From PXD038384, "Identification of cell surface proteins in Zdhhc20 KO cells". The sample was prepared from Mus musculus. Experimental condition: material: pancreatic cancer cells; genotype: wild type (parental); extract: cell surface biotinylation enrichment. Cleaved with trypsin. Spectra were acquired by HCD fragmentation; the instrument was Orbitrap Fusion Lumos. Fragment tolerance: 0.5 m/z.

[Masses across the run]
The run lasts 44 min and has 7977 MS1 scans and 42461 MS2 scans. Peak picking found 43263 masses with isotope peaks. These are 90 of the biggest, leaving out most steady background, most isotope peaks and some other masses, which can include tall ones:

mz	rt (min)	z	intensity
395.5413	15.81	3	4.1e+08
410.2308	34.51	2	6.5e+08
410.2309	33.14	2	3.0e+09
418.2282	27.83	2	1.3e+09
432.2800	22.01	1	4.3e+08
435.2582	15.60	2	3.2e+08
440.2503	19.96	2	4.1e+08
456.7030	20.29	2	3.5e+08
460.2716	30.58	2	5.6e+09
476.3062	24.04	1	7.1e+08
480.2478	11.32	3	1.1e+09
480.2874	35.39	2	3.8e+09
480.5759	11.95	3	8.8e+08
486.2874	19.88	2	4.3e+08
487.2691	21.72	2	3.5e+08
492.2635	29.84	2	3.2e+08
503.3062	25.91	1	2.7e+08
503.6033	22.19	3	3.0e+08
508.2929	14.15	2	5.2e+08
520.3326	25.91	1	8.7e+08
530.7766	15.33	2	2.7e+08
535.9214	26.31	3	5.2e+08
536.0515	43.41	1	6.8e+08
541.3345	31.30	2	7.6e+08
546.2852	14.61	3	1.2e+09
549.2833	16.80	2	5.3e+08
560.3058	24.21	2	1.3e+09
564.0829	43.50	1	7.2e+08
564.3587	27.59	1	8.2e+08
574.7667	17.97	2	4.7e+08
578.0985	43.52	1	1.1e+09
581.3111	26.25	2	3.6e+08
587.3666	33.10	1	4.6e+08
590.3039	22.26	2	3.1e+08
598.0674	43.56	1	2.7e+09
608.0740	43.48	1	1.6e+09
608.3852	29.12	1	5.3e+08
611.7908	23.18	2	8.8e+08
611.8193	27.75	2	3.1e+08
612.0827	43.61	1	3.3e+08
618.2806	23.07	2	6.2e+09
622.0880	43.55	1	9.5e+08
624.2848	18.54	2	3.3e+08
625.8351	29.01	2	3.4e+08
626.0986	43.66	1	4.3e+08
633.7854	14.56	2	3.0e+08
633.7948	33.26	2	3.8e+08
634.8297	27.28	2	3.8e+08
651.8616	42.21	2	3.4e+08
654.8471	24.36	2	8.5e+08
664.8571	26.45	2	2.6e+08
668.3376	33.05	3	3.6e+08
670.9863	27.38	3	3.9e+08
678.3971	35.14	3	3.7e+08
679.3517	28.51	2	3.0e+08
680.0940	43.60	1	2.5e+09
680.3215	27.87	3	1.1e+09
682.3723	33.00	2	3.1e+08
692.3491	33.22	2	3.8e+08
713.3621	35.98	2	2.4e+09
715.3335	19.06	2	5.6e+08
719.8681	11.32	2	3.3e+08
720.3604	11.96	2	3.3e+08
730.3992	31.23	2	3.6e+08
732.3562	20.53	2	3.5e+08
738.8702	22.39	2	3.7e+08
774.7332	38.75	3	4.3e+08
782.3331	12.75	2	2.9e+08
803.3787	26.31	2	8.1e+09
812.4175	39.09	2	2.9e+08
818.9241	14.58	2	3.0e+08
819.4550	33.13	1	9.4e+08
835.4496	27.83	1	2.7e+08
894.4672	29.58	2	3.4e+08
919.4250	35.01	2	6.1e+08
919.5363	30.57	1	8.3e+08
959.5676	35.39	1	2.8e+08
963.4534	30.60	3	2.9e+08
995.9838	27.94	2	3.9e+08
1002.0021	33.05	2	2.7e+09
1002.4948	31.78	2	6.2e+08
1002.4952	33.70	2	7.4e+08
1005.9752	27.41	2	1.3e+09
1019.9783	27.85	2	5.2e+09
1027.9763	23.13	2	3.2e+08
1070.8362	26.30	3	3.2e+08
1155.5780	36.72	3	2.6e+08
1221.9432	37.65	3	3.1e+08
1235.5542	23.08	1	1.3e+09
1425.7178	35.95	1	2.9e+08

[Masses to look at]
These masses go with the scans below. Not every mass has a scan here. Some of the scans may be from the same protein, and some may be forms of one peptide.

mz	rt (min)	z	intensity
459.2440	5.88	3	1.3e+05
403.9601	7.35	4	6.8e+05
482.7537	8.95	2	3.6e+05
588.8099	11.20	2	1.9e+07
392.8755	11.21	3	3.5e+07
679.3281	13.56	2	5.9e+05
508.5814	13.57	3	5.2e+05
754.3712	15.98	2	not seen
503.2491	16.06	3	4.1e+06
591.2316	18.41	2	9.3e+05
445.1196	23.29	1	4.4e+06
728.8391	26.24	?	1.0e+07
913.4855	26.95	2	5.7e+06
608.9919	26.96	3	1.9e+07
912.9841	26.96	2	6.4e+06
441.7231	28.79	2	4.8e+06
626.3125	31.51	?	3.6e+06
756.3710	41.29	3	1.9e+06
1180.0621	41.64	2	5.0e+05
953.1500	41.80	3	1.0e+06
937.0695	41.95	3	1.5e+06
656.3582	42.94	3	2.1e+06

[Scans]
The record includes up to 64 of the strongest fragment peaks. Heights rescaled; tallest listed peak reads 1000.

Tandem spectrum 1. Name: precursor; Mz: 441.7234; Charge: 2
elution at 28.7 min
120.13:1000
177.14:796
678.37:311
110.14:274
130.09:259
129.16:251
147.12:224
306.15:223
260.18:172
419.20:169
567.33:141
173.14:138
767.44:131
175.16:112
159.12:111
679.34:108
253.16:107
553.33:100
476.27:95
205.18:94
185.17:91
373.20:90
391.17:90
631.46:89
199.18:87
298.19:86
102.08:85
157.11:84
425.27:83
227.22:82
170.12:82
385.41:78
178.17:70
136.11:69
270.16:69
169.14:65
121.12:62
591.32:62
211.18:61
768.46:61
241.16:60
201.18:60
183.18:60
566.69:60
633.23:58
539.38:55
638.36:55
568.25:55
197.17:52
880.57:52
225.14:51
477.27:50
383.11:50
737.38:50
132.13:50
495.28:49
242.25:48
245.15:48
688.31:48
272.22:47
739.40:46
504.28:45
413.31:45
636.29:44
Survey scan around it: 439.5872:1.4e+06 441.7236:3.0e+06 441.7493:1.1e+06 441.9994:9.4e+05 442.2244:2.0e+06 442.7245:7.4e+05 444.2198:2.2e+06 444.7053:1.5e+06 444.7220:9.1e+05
Peak identities: 147.12: y1 +K; 260.18: y2 +L; 373.20: y3 +L; 476.27: y4 +C; 591.32: y5 +D; 678.37: y6 +S; 413.31: y7 2+ +F; 205.18: b2 +GF; 129.16: y1-H2O; 130.09: y1-NH3; 177.14: a2; 120.13: imm F; 679.34: y6 M+1
Candidate: GFSDCLLK
Est. probability: 0.99
Source protein: Neuritin (Nrn1, Q8CFV4)

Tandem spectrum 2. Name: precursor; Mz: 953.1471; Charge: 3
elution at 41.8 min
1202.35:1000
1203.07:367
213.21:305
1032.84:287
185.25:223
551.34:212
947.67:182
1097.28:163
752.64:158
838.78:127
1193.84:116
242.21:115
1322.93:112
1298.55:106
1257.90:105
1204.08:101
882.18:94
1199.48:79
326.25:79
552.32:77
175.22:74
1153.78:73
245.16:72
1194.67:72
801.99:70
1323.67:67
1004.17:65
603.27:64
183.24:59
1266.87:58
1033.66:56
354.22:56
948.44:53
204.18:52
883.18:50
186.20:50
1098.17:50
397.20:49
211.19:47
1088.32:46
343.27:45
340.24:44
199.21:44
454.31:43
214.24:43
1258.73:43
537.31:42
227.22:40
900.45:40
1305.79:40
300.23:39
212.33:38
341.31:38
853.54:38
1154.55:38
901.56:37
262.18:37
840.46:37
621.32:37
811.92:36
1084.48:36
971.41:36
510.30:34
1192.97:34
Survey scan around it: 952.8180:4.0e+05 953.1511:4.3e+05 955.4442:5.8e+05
Peak identities: 175.22: y1 +R; 752.64: y12 2+; 1032.84: y18 2+; 1202.35: y21 2+ +PLE; 1266.87: y22 2+ +Q; 1322.93: y23 2+ +L; 213.21: b2 +VI; 326.25: b3 +L; 454.31: b4 +Q; 1193.84: y21-H2O 2+; 1257.90: y22-H2O 2+; 838.78: y22-H2O 3+; 185.25: a2; 551.34: y4 or b5; 882.18: y15 2+ or y23 3+
Candidate: VILQPLEGIMGSDYINAN[Deamidated]YVDGYRR
Est. probability: 0.30
Also possible: VILQPLEGIMGSDYIN[Deamidated]ANYVDGYRR (0.30); VILQPLEGIMGSDYINANYVDGYRR isolated at M+1 (0.15); VILQ[Deamidated]PLEGIMGSDYINANYVDGYRR (0.05)
Source protein: Receptor-type tyrosine-protein phosphatase S (Ptprs, B0V2N1), if the peptide is right

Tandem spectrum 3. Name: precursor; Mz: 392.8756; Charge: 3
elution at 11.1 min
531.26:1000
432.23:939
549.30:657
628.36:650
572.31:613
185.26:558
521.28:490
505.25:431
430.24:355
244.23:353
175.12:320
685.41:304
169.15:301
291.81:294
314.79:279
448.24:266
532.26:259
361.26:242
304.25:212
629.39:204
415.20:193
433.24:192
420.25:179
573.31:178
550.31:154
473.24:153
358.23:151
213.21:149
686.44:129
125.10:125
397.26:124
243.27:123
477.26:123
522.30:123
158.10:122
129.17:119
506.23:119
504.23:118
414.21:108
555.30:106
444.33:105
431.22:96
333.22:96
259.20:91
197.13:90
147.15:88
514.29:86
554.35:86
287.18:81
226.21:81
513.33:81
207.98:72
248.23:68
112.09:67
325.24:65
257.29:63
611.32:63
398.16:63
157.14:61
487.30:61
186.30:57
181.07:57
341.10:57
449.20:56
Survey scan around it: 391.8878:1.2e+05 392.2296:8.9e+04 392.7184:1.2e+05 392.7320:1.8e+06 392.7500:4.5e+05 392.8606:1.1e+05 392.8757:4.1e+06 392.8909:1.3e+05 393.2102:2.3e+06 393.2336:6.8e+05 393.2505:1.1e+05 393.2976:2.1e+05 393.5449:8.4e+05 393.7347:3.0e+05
Peak identities: 175.12: y1 +R; 432.23: y3 +QE; 531.26: y4 +V; 628.36: y5 +P; 361.26: b3 +RFG; 181.07: b3 2+; 448.24: b4 +S; 549.30: b5 +T; 157.14: y1-H2O; 158.10: y1-NH3; 414.21: y3-H2O; 415.20: y3-NH3; 513.33: y4-H2O; 514.29: y4-NH3; 611.32: y5-NH3; 430.24: b4-H2O; 129.17: a1; 333.22: a3; 420.25: a4; 287.18: b2-NH3 or y2-NH3; 304.25: y2 or b2; 314.79: y5 2+ or b6-H2O 2+; 433.24: y3 M+1; 449.20: b4 M+1; 532.26: y4 M+1; 550.31: b5 M+1; 629.39: y5 M+1
Candidate: RFGSTPVQER
Est. probability: 0.99
Source protein: Pantetheinase (Vnn1, Q9Z0K8)

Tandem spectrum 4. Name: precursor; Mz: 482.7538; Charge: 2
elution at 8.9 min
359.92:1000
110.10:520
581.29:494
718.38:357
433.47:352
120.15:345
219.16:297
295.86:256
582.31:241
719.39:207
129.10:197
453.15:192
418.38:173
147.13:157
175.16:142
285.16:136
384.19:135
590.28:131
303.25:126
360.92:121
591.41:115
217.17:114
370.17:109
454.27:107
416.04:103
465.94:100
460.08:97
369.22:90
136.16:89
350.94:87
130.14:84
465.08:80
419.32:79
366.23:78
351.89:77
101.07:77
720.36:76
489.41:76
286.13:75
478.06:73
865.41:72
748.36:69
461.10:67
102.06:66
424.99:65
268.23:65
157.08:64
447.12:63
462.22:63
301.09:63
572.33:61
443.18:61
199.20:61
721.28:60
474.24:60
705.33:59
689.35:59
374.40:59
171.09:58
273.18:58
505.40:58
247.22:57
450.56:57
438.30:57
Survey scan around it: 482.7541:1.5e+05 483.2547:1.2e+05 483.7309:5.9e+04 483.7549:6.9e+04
Peak identities: 147.13: y1 +K; 303.25: y2 +R; 418.38: y3 +D; 581.29: y4 +Y; 718.38: y5 +H; 359.92: y5 2+; 865.41: y6 +F; 433.47: y6 2+; 247.22: b2 +VF; 384.19: b3 +H; 129.10: y1-H2O; 285.16: y2-H2O; 366.23: b3-H2O; 219.16: a2; 110.10: imm H; 120.15: imm F; 136.16: imm Y; 582.31: y4 M+1; 719.39: y5 M+1
Candidate: VFHYDRK
Est. probability: 0.99
Source protein: Pantetheinase (Vnn1, Q9Z0K8)

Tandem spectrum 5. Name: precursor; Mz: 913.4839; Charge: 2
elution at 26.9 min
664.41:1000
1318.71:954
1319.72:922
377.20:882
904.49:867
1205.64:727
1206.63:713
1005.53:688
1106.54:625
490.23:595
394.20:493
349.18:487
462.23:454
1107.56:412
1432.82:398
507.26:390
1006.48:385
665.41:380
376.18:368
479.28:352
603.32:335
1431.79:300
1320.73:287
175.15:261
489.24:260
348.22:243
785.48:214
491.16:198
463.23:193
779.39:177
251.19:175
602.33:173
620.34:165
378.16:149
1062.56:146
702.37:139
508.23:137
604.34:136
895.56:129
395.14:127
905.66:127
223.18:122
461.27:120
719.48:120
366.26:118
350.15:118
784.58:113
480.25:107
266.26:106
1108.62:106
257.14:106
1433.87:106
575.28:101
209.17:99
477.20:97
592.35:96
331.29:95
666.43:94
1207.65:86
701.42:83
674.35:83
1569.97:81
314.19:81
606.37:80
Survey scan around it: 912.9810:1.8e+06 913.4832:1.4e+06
Peak identities: 175.15: y1 +R; 331.29: y3 +GV; 664.41: y6 +GIY; 779.39: y7 +D; 1005.53: y9 +PE; 1106.54: y10 +T; 1205.64: y11 +V; 1318.71: y12 +I; 1431.79: y13 +I; 257.14: b3 +QGA; 394.20: b4 +H; 507.26: b5 +I; 620.34: b6 +I; 719.48: b7 +V; 314.19: y3-NH3; 477.20: y4-NH3; 376.18: b4-H2O; 377.20: b4-NH3; 489.24: b5-H2O; 490.23: b5-NH3; 602.33: b6-H2O; 701.42: b7-H2O; 702.37: b7-NH3; 366.26: a4; 479.28: a5; 592.35: a6; 603.32: b6-NH3 or y11 2+; 378.16: b4-NH3 M+1; 395.14: b4 M+1; 491.16: b5-NH3 M+1; 508.23: b5 M+1; 665.41: y6 M+1; 1006.48: y9 M+1; 1107.56: y10 M+1; 1319.72: y12 M+1
Candidate: QGAHIIVTPEDGIYGVR isolated at M+1
Est. probability: 0.99
Source protein: Pantetheinase (Vnn1, Q9Z0K8)

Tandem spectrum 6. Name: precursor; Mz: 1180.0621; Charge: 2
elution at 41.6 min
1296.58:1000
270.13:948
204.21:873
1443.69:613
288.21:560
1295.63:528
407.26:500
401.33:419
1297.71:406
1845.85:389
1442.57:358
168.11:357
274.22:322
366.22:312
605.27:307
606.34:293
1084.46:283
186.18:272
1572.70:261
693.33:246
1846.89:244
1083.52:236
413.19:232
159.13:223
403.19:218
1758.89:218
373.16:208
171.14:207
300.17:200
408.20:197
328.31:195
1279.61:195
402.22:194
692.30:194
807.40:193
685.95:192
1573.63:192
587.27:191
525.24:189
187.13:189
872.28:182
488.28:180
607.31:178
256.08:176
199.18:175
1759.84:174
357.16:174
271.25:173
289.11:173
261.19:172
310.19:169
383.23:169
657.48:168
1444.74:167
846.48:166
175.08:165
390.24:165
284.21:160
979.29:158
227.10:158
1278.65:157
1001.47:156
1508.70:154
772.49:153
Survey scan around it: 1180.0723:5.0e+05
Peak identities: 310.19: y2 +YK; 407.26: y3 +P; 605.27: y5 +PT; 692.30: y6 +S; 807.40: y7 +N[Deamidated]; 1084.46: y9 +NY; 1296.58: y11 +PD; 1443.69: y12 +F; 1572.70: y13 +E; 1758.89: y14 +W; 1845.85: y15 +S; 288.21: b3 +TSV; 401.33: b4 +L; 390.24: y3-NH3; 587.27: y5-H2O; 1278.65: y11-H2O; 1279.61: y11-NH3; 171.14: b2-H2O; 270.13: b3-H2O; 383.23: b4-H2O; 159.13: imm W; 1297.71: y11 M+1; 1444.74: y12 M+1; 1573.63: y13 M+1; 1759.84: y14 M+1; 1846.89: y15 M+1
Candidate: TSVLLSWEFPDNYN[Deamidated]SPTPYK
Est. probability: 0.90
Source protein: Receptor-type tyrosine-protein phosphatase S (Ptprs, B0V2N1)

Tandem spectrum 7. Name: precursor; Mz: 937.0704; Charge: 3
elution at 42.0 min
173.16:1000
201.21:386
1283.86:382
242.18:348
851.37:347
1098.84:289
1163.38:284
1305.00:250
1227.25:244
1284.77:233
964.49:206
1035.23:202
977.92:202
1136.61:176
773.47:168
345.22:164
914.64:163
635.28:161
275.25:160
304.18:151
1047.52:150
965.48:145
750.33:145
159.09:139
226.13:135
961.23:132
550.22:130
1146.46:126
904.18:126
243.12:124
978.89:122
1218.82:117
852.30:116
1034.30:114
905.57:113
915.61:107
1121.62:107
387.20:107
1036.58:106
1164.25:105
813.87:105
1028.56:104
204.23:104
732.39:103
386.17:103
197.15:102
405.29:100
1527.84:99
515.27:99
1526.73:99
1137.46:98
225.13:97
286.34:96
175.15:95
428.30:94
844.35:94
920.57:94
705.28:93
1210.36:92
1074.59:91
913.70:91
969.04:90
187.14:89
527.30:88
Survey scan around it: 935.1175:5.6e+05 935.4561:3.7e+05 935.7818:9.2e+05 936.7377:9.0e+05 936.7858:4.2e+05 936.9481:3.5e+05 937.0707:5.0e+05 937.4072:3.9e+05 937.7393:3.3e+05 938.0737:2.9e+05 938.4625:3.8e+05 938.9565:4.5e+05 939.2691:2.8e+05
Peak identities: 275.25: y3 +GAK; 635.28: y6 +CQE; 750.33: y7 +D; 851.37: y8 +T; 964.49: y9 +L; 1136.61: y11 +TA; 1526.73: y15; 1305.00: y23 2+; 201.21: b2 +TV; 304.18: b3 +C; 405.29: b4 +T; 515.27: y5-NH3; 732.39: y7-H2O; 550.22: b5-H2O; 173.16: a2; 387.20: b4-H2O or y4-NH3; 159.09: imm W; 852.30: y8 M+1; 965.48: y9 M+1; 1137.46: y11 M+1; 1527.84: y15 M+1
Candidate: TVCTYWEDFHSCTVTALTDCQEGAK isolated at M+1
Est. probability: 0.99
Source protein: Neuritin (Nrn1, Q8CFV4)

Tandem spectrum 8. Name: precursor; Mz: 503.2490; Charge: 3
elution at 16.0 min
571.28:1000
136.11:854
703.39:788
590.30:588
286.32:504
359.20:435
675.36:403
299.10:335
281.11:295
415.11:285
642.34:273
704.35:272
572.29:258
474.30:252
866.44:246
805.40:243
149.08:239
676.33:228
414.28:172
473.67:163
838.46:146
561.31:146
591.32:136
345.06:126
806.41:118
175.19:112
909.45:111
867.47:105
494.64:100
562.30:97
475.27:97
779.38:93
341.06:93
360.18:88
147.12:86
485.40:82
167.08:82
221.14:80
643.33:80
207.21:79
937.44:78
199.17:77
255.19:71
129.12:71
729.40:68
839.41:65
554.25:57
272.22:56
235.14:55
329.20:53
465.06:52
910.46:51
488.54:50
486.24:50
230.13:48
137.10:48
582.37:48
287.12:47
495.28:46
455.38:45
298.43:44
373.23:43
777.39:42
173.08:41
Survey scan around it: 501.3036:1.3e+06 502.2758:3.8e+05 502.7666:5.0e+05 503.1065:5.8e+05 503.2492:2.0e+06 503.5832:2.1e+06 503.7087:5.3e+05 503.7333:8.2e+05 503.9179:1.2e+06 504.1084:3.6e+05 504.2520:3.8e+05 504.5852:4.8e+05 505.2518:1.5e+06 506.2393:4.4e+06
Peak identities: 175.19: y1 +R; 272.22: y2 +P; 359.20: y3 +S; 474.30: y4 +D; 571.28: y5 +P; 286.32: y5 2+; 642.34: y6 +A; 805.40: y7 +Y; 488.54: y9 2+ +GI; 590.30: b6; 703.39: b7 +I; 866.44: b8 +Y; 937.44: b9 +A; 255.19: y2-NH3; 554.25: y5-NH3; 129.12: a1; 136.11: imm Y; 360.18: y3 M+1; 475.27: y4 M+1; 591.32: b6 M+1; 643.33: y6 M+1; 704.35: b7 M+1; 806.41: y7 M+1; 867.47: b8 M+1
Candidate: RMTGSGIYAPDSPR
Est. probability: 0.99
Source protein: Pantetheinase (Vnn1, Q9Z0K8)

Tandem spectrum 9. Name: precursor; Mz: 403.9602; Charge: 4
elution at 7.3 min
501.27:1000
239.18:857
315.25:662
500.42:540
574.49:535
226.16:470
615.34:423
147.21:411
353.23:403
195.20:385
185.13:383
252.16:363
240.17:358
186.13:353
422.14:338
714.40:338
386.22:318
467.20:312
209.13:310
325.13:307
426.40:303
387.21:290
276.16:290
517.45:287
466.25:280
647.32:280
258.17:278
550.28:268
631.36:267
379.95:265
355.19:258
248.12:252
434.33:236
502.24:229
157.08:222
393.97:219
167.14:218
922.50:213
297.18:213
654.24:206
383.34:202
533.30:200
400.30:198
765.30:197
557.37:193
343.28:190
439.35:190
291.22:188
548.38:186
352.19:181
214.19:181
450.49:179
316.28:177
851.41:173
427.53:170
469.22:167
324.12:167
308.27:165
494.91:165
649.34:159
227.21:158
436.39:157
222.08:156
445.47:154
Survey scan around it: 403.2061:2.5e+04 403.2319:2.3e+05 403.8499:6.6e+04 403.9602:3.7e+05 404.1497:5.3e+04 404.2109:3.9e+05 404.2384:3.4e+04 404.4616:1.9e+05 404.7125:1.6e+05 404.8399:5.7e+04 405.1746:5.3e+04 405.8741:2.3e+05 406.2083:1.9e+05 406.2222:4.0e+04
Peak identities: 147.21: y1 +K; 276.16: y2 +E; 501.27: y4 +PQ; 615.34: y5 +N; 714.40: y6 +V; 851.41: y7 +H; 426.40: y7 2+; 922.50: y8 +A; 574.49: y10 2+ +PQ; 631.36: y11 2+ +N; 467.20: y12 3+ +H; 352.19: b3 +ITH; 466.25: b4 +N; 450.49: b8 2+; 258.17: y2-H2O; 324.12: a3; 308.27: y5 2+ or y8 3+; 502.24: y4 M+1
Candidate: ITHNPQAHVNPQEK
Est. probability: 0.99
Source protein: Ephrin-A1 (Efna1, P52793)

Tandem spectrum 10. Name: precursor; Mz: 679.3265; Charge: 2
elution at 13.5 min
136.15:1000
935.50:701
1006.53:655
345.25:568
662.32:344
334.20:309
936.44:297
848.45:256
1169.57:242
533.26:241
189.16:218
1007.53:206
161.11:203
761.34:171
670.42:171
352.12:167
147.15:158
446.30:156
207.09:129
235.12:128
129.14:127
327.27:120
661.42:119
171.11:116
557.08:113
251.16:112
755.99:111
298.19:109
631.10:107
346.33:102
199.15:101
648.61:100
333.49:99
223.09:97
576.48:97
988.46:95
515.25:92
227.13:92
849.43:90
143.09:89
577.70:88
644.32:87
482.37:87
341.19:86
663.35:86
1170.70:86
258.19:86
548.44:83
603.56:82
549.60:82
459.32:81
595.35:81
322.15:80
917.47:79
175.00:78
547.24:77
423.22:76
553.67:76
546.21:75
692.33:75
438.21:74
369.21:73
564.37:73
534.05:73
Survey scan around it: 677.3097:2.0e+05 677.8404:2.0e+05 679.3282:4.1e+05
Peak identities: 147.15: y1 +K; 345.25: y3 +PT; 446.30: y4 +T; 533.26: y5 +S; 662.32: y6 +E; 761.34: y7 +V; 848.45: y8 +S; 935.50: y9 +S; 1006.53: y10 +A; 1169.57: y11 +Y; 189.16: b2 +TS; 352.12: b3 +Y; 423.22: b4 +A; 129.14: y1-H2O; 327.27: y3-H2O; 644.32: y6-H2O; 917.47: y9-H2O; 171.11: b2-H2O; 334.20: b3-H2O; 161.11: a2; 670.42: parent-H2O 2+; 136.15: imm Y; 663.35: y6 M+1; 849.43: y8 M+1; 936.44: y9 M+1; 1007.53: y10 M+1; 1170.70: y11 M+1
Candidate: TSYASSVESTPTK
Est. probability: 0.99
Source protein: Pantetheinase (Vnn1, Q9Z0K8)

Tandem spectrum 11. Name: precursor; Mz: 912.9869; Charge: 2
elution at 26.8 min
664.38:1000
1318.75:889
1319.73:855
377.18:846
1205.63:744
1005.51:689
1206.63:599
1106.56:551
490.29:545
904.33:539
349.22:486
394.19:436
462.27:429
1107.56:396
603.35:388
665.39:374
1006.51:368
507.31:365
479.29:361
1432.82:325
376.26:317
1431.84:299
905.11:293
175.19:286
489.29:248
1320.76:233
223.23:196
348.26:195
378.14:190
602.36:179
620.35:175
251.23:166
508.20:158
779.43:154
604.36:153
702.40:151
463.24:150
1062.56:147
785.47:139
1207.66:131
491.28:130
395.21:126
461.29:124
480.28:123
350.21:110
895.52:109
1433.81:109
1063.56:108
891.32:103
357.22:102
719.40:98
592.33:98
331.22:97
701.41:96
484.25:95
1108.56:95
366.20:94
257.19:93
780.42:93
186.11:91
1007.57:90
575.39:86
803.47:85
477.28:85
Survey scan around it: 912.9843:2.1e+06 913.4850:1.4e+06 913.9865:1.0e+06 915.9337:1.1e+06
Peak identities: 175.19: y1 +R; 331.22: y3 +GV; 664.38: y6 +GIY; 779.43: y7 +D; 1005.51: y9 +PE; 1106.56: y10 +T; 1205.63: y11 +V; 1318.75: y12 +I; 1431.84: y13 +I; 186.11: b2 +QG; 394.19: b4 +AH; 507.31: b5 +I; 620.35: b6 +I; 719.40: b7 +V; 477.28: y4-NH3; 376.26: b4-H2O; 377.18: b4-NH3; 489.29: b5-H2O; 490.29: b5-NH3; 602.36: b6-H2O; 701.41: b7-H2O; 702.40: b7-NH3; 803.47: b8-NH3; 366.20: a4; 479.29: a5; 592.33: a6; 257.19: b3 or y2-NH3; 603.35: b6-NH3 or y11 2+; 904.33: parent-H2O 2+; 378.14: b4-NH3 M+1; 395.21: b4 M+1; 491.28: b5-NH3 M+1; 508.20: b5 M+1; 665.39: y6 M+1; 780.42: y7 M+1; 1006.51: y9 M+1; 1107.56: y10 M+1; 1206.63: y11 M+1; 1319.73: y12 M+1; 1432.82: y13 M+1
Candidate: QGAHIIVTPEDGIYGVR
Est. probability: 0.99
Source protein: Pantetheinase (Vnn1, Q9Z0K8)

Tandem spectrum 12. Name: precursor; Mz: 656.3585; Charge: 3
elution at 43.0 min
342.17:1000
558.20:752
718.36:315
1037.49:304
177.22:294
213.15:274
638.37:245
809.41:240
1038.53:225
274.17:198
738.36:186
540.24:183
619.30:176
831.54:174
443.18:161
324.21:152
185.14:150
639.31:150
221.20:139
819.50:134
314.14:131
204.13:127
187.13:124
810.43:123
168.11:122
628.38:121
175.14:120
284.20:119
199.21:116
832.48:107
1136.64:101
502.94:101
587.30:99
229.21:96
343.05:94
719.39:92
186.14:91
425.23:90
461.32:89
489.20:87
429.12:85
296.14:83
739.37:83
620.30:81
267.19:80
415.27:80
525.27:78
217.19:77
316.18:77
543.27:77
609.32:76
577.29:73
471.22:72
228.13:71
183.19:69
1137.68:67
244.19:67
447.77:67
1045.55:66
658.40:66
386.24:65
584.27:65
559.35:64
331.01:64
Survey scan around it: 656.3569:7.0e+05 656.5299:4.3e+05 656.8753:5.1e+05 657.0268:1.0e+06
Peak identities: 284.20: y2 +HK; 619.30: y5 +STF; 718.36: y6 +V; 831.54: y7 +I; 1045.55: y9 +DV; 609.32: b5; 738.36: b6 +E; 809.41: b7 +A; 1037.49: b9 +LD; 1136.64: b10 +V; 620.30: y5 M+1; 719.39: y6 M+1; 739.37: b6 M+1; 810.43: b7 M+1; 832.48: y7 M+1; 1038.53: b9 M+1; 1137.68: b10 M+1
Candidate: [Acetyl]-ARPLEEALDVIVSTFHK
Est. probability: 0.90
Source protein: Protein S100-A4 (S100a4, P07091)

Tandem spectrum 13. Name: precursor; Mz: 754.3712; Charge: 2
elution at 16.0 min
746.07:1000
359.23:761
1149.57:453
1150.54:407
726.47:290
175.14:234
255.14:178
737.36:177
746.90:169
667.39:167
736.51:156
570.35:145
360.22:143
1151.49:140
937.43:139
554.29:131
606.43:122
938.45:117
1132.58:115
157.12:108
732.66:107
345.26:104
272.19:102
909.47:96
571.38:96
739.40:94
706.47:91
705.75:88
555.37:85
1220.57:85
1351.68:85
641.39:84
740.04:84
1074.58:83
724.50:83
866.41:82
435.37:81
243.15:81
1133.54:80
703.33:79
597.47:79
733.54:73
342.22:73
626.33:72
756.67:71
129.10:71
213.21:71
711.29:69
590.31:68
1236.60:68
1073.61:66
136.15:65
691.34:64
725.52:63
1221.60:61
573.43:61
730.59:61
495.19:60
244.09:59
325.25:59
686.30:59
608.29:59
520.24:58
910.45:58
Same neutral mass as scan 8, at another charge and at about the same time. The peaks in common include scan 8's b6, b7, b8, b9, y1, y2 and y3.
Peak identities: 175.14: y1 +R; 272.19: y2 +P; 359.23: y3 +S; 1220.57: y12; 1351.68: y13 +M; 590.31: b6; 703.33: b7 +I; 866.41: b8 +Y; 937.43: b9 +A; 1149.57: b11 +PD; 1236.60: b12 +S; 157.12: y1-H2O; 255.14: y2-NH3; 342.22: y3-NH3; 554.29: y5-NH3; 686.30: b7-NH3; 1132.58: b11-NH3; 129.10: a1; 909.47: a9; 667.39: b13 2+ or y13-H2O 2+; 136.15: imm Y; 360.22: y3 M+1; 1133.54: b11-NH3 M+1; 1150.54: b11 M+1; 1221.60: y12 M+1
Candidate: RMTGSGIYAPDSPR
Est. probability: 0.99
Source protein: Pantetheinase (Vnn1, Q9Z0K8)

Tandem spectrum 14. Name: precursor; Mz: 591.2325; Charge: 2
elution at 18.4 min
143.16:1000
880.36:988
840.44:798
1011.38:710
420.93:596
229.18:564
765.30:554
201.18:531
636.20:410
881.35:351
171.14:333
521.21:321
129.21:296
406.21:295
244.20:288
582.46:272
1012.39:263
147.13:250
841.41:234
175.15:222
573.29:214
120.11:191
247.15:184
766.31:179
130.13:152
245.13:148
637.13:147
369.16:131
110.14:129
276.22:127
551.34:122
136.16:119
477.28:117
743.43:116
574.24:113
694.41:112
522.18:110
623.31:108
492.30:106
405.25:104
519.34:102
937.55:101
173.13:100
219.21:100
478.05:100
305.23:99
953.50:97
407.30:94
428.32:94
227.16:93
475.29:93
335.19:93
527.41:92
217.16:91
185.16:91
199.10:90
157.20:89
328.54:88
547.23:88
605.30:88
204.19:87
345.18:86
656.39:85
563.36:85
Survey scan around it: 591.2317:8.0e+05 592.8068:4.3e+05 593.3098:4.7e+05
Peak identities: 175.15: y1 +R; 335.19: y3 +CG; 406.21: y4 +A; 521.21: y5 +D; 636.20: y6 +D; 765.30: y7 +E; 880.36: y8 +D; 1011.38: y9 +M; 171.14: b2 +GI; 157.20: y1-H2O; 143.16: a2; 582.46: parent-H2O 2+; 407.30: y4 M+1; 522.18: y5 M+1; 637.13: y6 M+1; 766.31: y7 M+1; 881.35: y8 M+1; 1012.39: y9 M+1
Candidate: GIMDEDDACGR
Est. probability: 0.99
Source protein: Junction plakoglobin (Jup, Q02257)

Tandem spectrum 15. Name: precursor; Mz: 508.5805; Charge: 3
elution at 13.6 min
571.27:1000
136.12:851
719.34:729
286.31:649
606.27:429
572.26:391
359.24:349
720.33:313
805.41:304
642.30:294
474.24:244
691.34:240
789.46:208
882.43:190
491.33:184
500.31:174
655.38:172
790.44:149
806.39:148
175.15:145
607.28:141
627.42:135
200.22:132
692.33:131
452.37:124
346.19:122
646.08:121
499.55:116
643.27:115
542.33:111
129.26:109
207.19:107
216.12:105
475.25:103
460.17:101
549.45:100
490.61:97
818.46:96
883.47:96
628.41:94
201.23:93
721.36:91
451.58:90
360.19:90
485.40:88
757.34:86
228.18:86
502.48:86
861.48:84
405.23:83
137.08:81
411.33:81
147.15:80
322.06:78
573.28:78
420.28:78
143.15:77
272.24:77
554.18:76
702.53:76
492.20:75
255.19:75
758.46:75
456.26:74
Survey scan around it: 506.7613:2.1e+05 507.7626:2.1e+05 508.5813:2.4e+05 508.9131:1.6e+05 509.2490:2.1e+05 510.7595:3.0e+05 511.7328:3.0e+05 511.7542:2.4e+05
Compared with scan 13, the neutral mass is about 15.99 Da heavier. Shared peaks include that scan's y1, y2 and y3. Shifted by that mass: scan 13's b6 to 606.27, b7 to 719.34, b8 to 882.43.
Peak identities: 175.15: y1 +R; 272.24: y2 +P; 359.24: y3 +S; 474.24: y4 +D; 571.27: y5 +P; 286.31: y5 2+; 642.30: y6 +A; 805.41: y7 +Y; 405.23: b3 +RM[Oxidation]T; 606.27: b6 +GSG; 719.34: b7 +I; 882.43: b8 +Y; 255.19: y2-NH3; 456.26: y4-H2O; 554.18: y5-NH3; 136.12: imm Y; 475.25: y4 M+1; 572.26: y5 M+1; 607.28: b6 M+1; 643.27: y6 M+1; 720.33: b7 M+1; 806.39: y7 M+1; 883.47: b8 M+1
Candidate: RM[Oxidation]TGSGIYAPDSPR
Est. probability: 0.99
Source protein: Pantetheinase (Vnn1, Q9Z0K8)

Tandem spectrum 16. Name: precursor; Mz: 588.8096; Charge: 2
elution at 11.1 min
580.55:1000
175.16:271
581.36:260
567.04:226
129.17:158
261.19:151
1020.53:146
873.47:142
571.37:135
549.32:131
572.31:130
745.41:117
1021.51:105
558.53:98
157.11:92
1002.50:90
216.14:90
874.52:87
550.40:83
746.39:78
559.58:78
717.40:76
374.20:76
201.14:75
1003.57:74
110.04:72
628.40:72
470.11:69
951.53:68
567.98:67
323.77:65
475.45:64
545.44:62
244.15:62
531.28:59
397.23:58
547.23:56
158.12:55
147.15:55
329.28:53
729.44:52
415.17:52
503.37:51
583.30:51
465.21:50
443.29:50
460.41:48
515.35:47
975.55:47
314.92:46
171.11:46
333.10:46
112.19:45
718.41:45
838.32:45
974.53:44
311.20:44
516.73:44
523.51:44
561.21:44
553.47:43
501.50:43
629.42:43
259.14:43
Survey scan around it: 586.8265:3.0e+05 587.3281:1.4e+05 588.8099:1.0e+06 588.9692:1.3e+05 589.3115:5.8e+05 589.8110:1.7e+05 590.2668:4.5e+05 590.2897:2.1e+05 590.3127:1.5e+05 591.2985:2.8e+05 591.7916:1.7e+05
Peak identities: 175.16: y1 +R; 729.44: y6; 1020.53: y9 +FGS; 549.32: b5; 745.41: b7 +PV; 1002.50: b9 +QE; 157.11: y1-H2O; 415.17: y3-NH3; 129.17: a1; 717.40: a7; 974.53: a9; 873.47: y8 or b8; 1021.51: y9 M+1
Candidate: RFGSTPVQER
Est. probability: 0.99
Source protein: Pantetheinase (Vnn1, Q9Z0K8)

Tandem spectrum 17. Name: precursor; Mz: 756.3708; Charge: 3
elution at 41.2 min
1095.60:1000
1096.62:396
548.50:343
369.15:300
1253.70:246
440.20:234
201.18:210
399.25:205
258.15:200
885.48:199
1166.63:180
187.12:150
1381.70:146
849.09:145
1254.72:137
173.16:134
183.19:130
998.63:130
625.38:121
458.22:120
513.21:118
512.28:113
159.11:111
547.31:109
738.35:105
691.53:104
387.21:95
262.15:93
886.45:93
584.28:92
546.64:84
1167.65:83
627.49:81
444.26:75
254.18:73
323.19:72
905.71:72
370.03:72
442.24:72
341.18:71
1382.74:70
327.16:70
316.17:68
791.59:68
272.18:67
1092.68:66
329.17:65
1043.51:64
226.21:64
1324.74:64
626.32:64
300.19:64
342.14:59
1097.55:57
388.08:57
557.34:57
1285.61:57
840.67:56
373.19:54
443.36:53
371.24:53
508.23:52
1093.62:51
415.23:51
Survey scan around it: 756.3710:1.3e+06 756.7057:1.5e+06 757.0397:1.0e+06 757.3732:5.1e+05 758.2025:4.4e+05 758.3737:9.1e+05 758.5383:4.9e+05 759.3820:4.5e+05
Peak identities: 262.15: y2 +SR; 399.25: y3 +H; 512.28: y4 +L; 625.38: y5 +L; 885.48: y7 +ME; 1095.60: y9 +PL; 548.50: y9 2+; 1166.63: y10 +A; 1253.70: y11 +S; 627.49: y11 2+; 1324.74: y12 +A; 1381.70: y13 +G; 691.53: y13 2+; 791.59: y15 2+ +AE; 849.09: y16 2+ +D; 905.71: y17 2+ +I; 201.18: b2 +EA; 272.18: b3 +A; 387.21: b4 +D; 458.22: b5 +A; 183.19: b2-H2O; 254.18: b3-H2O; 369.15: b4-H2O; 440.20: b5-H2O; 173.16: a2; 998.63: y8 or y19 2+; 370.03: b4-H2O M+1; 1096.62: y9 M+1; 1167.65: y10 M+1; 1254.72: y11 M+1
Candidate: EAADAIDAEGASAPLMELLHSR
Est. probability: 0.99
Source protein: Junction plakoglobin (Jup, Q02257)

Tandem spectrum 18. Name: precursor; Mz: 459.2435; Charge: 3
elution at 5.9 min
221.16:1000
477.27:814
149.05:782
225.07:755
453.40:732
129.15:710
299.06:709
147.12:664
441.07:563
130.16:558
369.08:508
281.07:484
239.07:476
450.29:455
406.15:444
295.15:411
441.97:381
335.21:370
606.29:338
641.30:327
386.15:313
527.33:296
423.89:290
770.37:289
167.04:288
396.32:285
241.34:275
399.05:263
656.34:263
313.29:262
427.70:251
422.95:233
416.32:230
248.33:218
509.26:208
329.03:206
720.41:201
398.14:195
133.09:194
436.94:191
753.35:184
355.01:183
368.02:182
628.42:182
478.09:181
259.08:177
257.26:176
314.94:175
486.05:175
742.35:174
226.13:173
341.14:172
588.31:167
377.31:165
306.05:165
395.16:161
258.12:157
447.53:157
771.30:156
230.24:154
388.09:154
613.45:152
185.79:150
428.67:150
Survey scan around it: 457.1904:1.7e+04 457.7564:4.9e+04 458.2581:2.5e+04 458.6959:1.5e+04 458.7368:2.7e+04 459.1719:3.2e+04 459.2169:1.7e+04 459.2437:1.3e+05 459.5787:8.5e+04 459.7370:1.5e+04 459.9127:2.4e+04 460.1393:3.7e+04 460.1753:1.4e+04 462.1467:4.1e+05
Peak identities: 147.12: y1 +K; 335.21: y3 +ST; 406.15: y4 +A; 477.27: y5 +A; 606.29: y6 +E; 720.41: y7 +N; 527.33: b4; 656.34: b5 +E; 770.37: b6 +N; 386.15: b6 2+; 450.29: b7 2+ +E; 486.05: b8 2+ +A; 628.42: a5; 129.15: a1 or y1-H2O; 453.40: parent-H2O 3+; 478.09: y5 M+1; 771.30: b6 M+1
Candidate: RKLEENEAASTK
Est. probability: 0.99
Source protein: SUMO-activating enzyme subunit 2 (Uba2, Q9Z1F9)

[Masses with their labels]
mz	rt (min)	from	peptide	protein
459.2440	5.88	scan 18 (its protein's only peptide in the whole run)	RKLEENEAASTK	Uba2 (rests on one peptide)
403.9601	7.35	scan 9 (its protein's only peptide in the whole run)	ITHNPQAHVNPQEK	Efna1 (rests on one peptide)
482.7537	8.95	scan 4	VFHYDRK	Vnn1
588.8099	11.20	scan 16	RFGSTPVQER	Vnn1
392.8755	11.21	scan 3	RFGSTPVQER	Vnn1
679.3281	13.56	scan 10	TSYASSVESTPTK	Vnn1
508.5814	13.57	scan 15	RM[Oxidation]TGSGIYAPDSPR	Vnn1
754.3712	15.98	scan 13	RMTGSGIYAPDSPR	Vnn1
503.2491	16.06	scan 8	RMTGSGIYAPDSPR	Vnn1
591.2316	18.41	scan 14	GIMDEDDACGR	Jup
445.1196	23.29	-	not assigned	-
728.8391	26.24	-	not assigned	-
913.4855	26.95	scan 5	QGAHIIVTPEDGIYGVR isolated at M+1	Vnn1
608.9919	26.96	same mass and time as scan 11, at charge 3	QGAHIIVTPEDGIYGVR	Vnn1
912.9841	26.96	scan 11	QGAHIIVTPEDGIYGVR	Vnn1
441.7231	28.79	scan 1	GFSDCLLK	Nrn1
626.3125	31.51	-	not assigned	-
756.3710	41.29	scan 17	EAADAIDAEGASAPLMELLHSR	Jup
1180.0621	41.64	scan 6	TSVLLSWEFPDNYN[Deamidated]SPTPYK	Ptprs
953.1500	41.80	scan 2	VILQPLEGIMGSDYINAN[Deamidated]YVDGYRR (only a guess)	Ptprs, if the peptide is right
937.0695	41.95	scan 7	TVCTYWEDFHSCTVTALTDCQEGAK isolated at M+1	Nrn1
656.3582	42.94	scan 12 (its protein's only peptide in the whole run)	[Acetyl]-ARPLEEALDVIVSTFHK	S100a4 (rests on one peptide)

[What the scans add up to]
- Scans 1 and 7: 2 peptides of Neuritin (Nrn1, Q8CFV4). These scans cover residues 37-44 and 64-88 of its 142 residues.
- Scans 3, 4, 5, 8, 10, 11, 13, 15 and 16: 5 peptides of Pantetheinase (Vnn1, Q9Z0K8). These scans cover residues 72-88, 116-125, 275-295 and 318-330 of its 512 residues.
- Scans 14 and 17: 2 peptides of Junction plakoglobin (Jup, Q02257). These scans cover residues 41-51 and 616-637 of its 745 residues.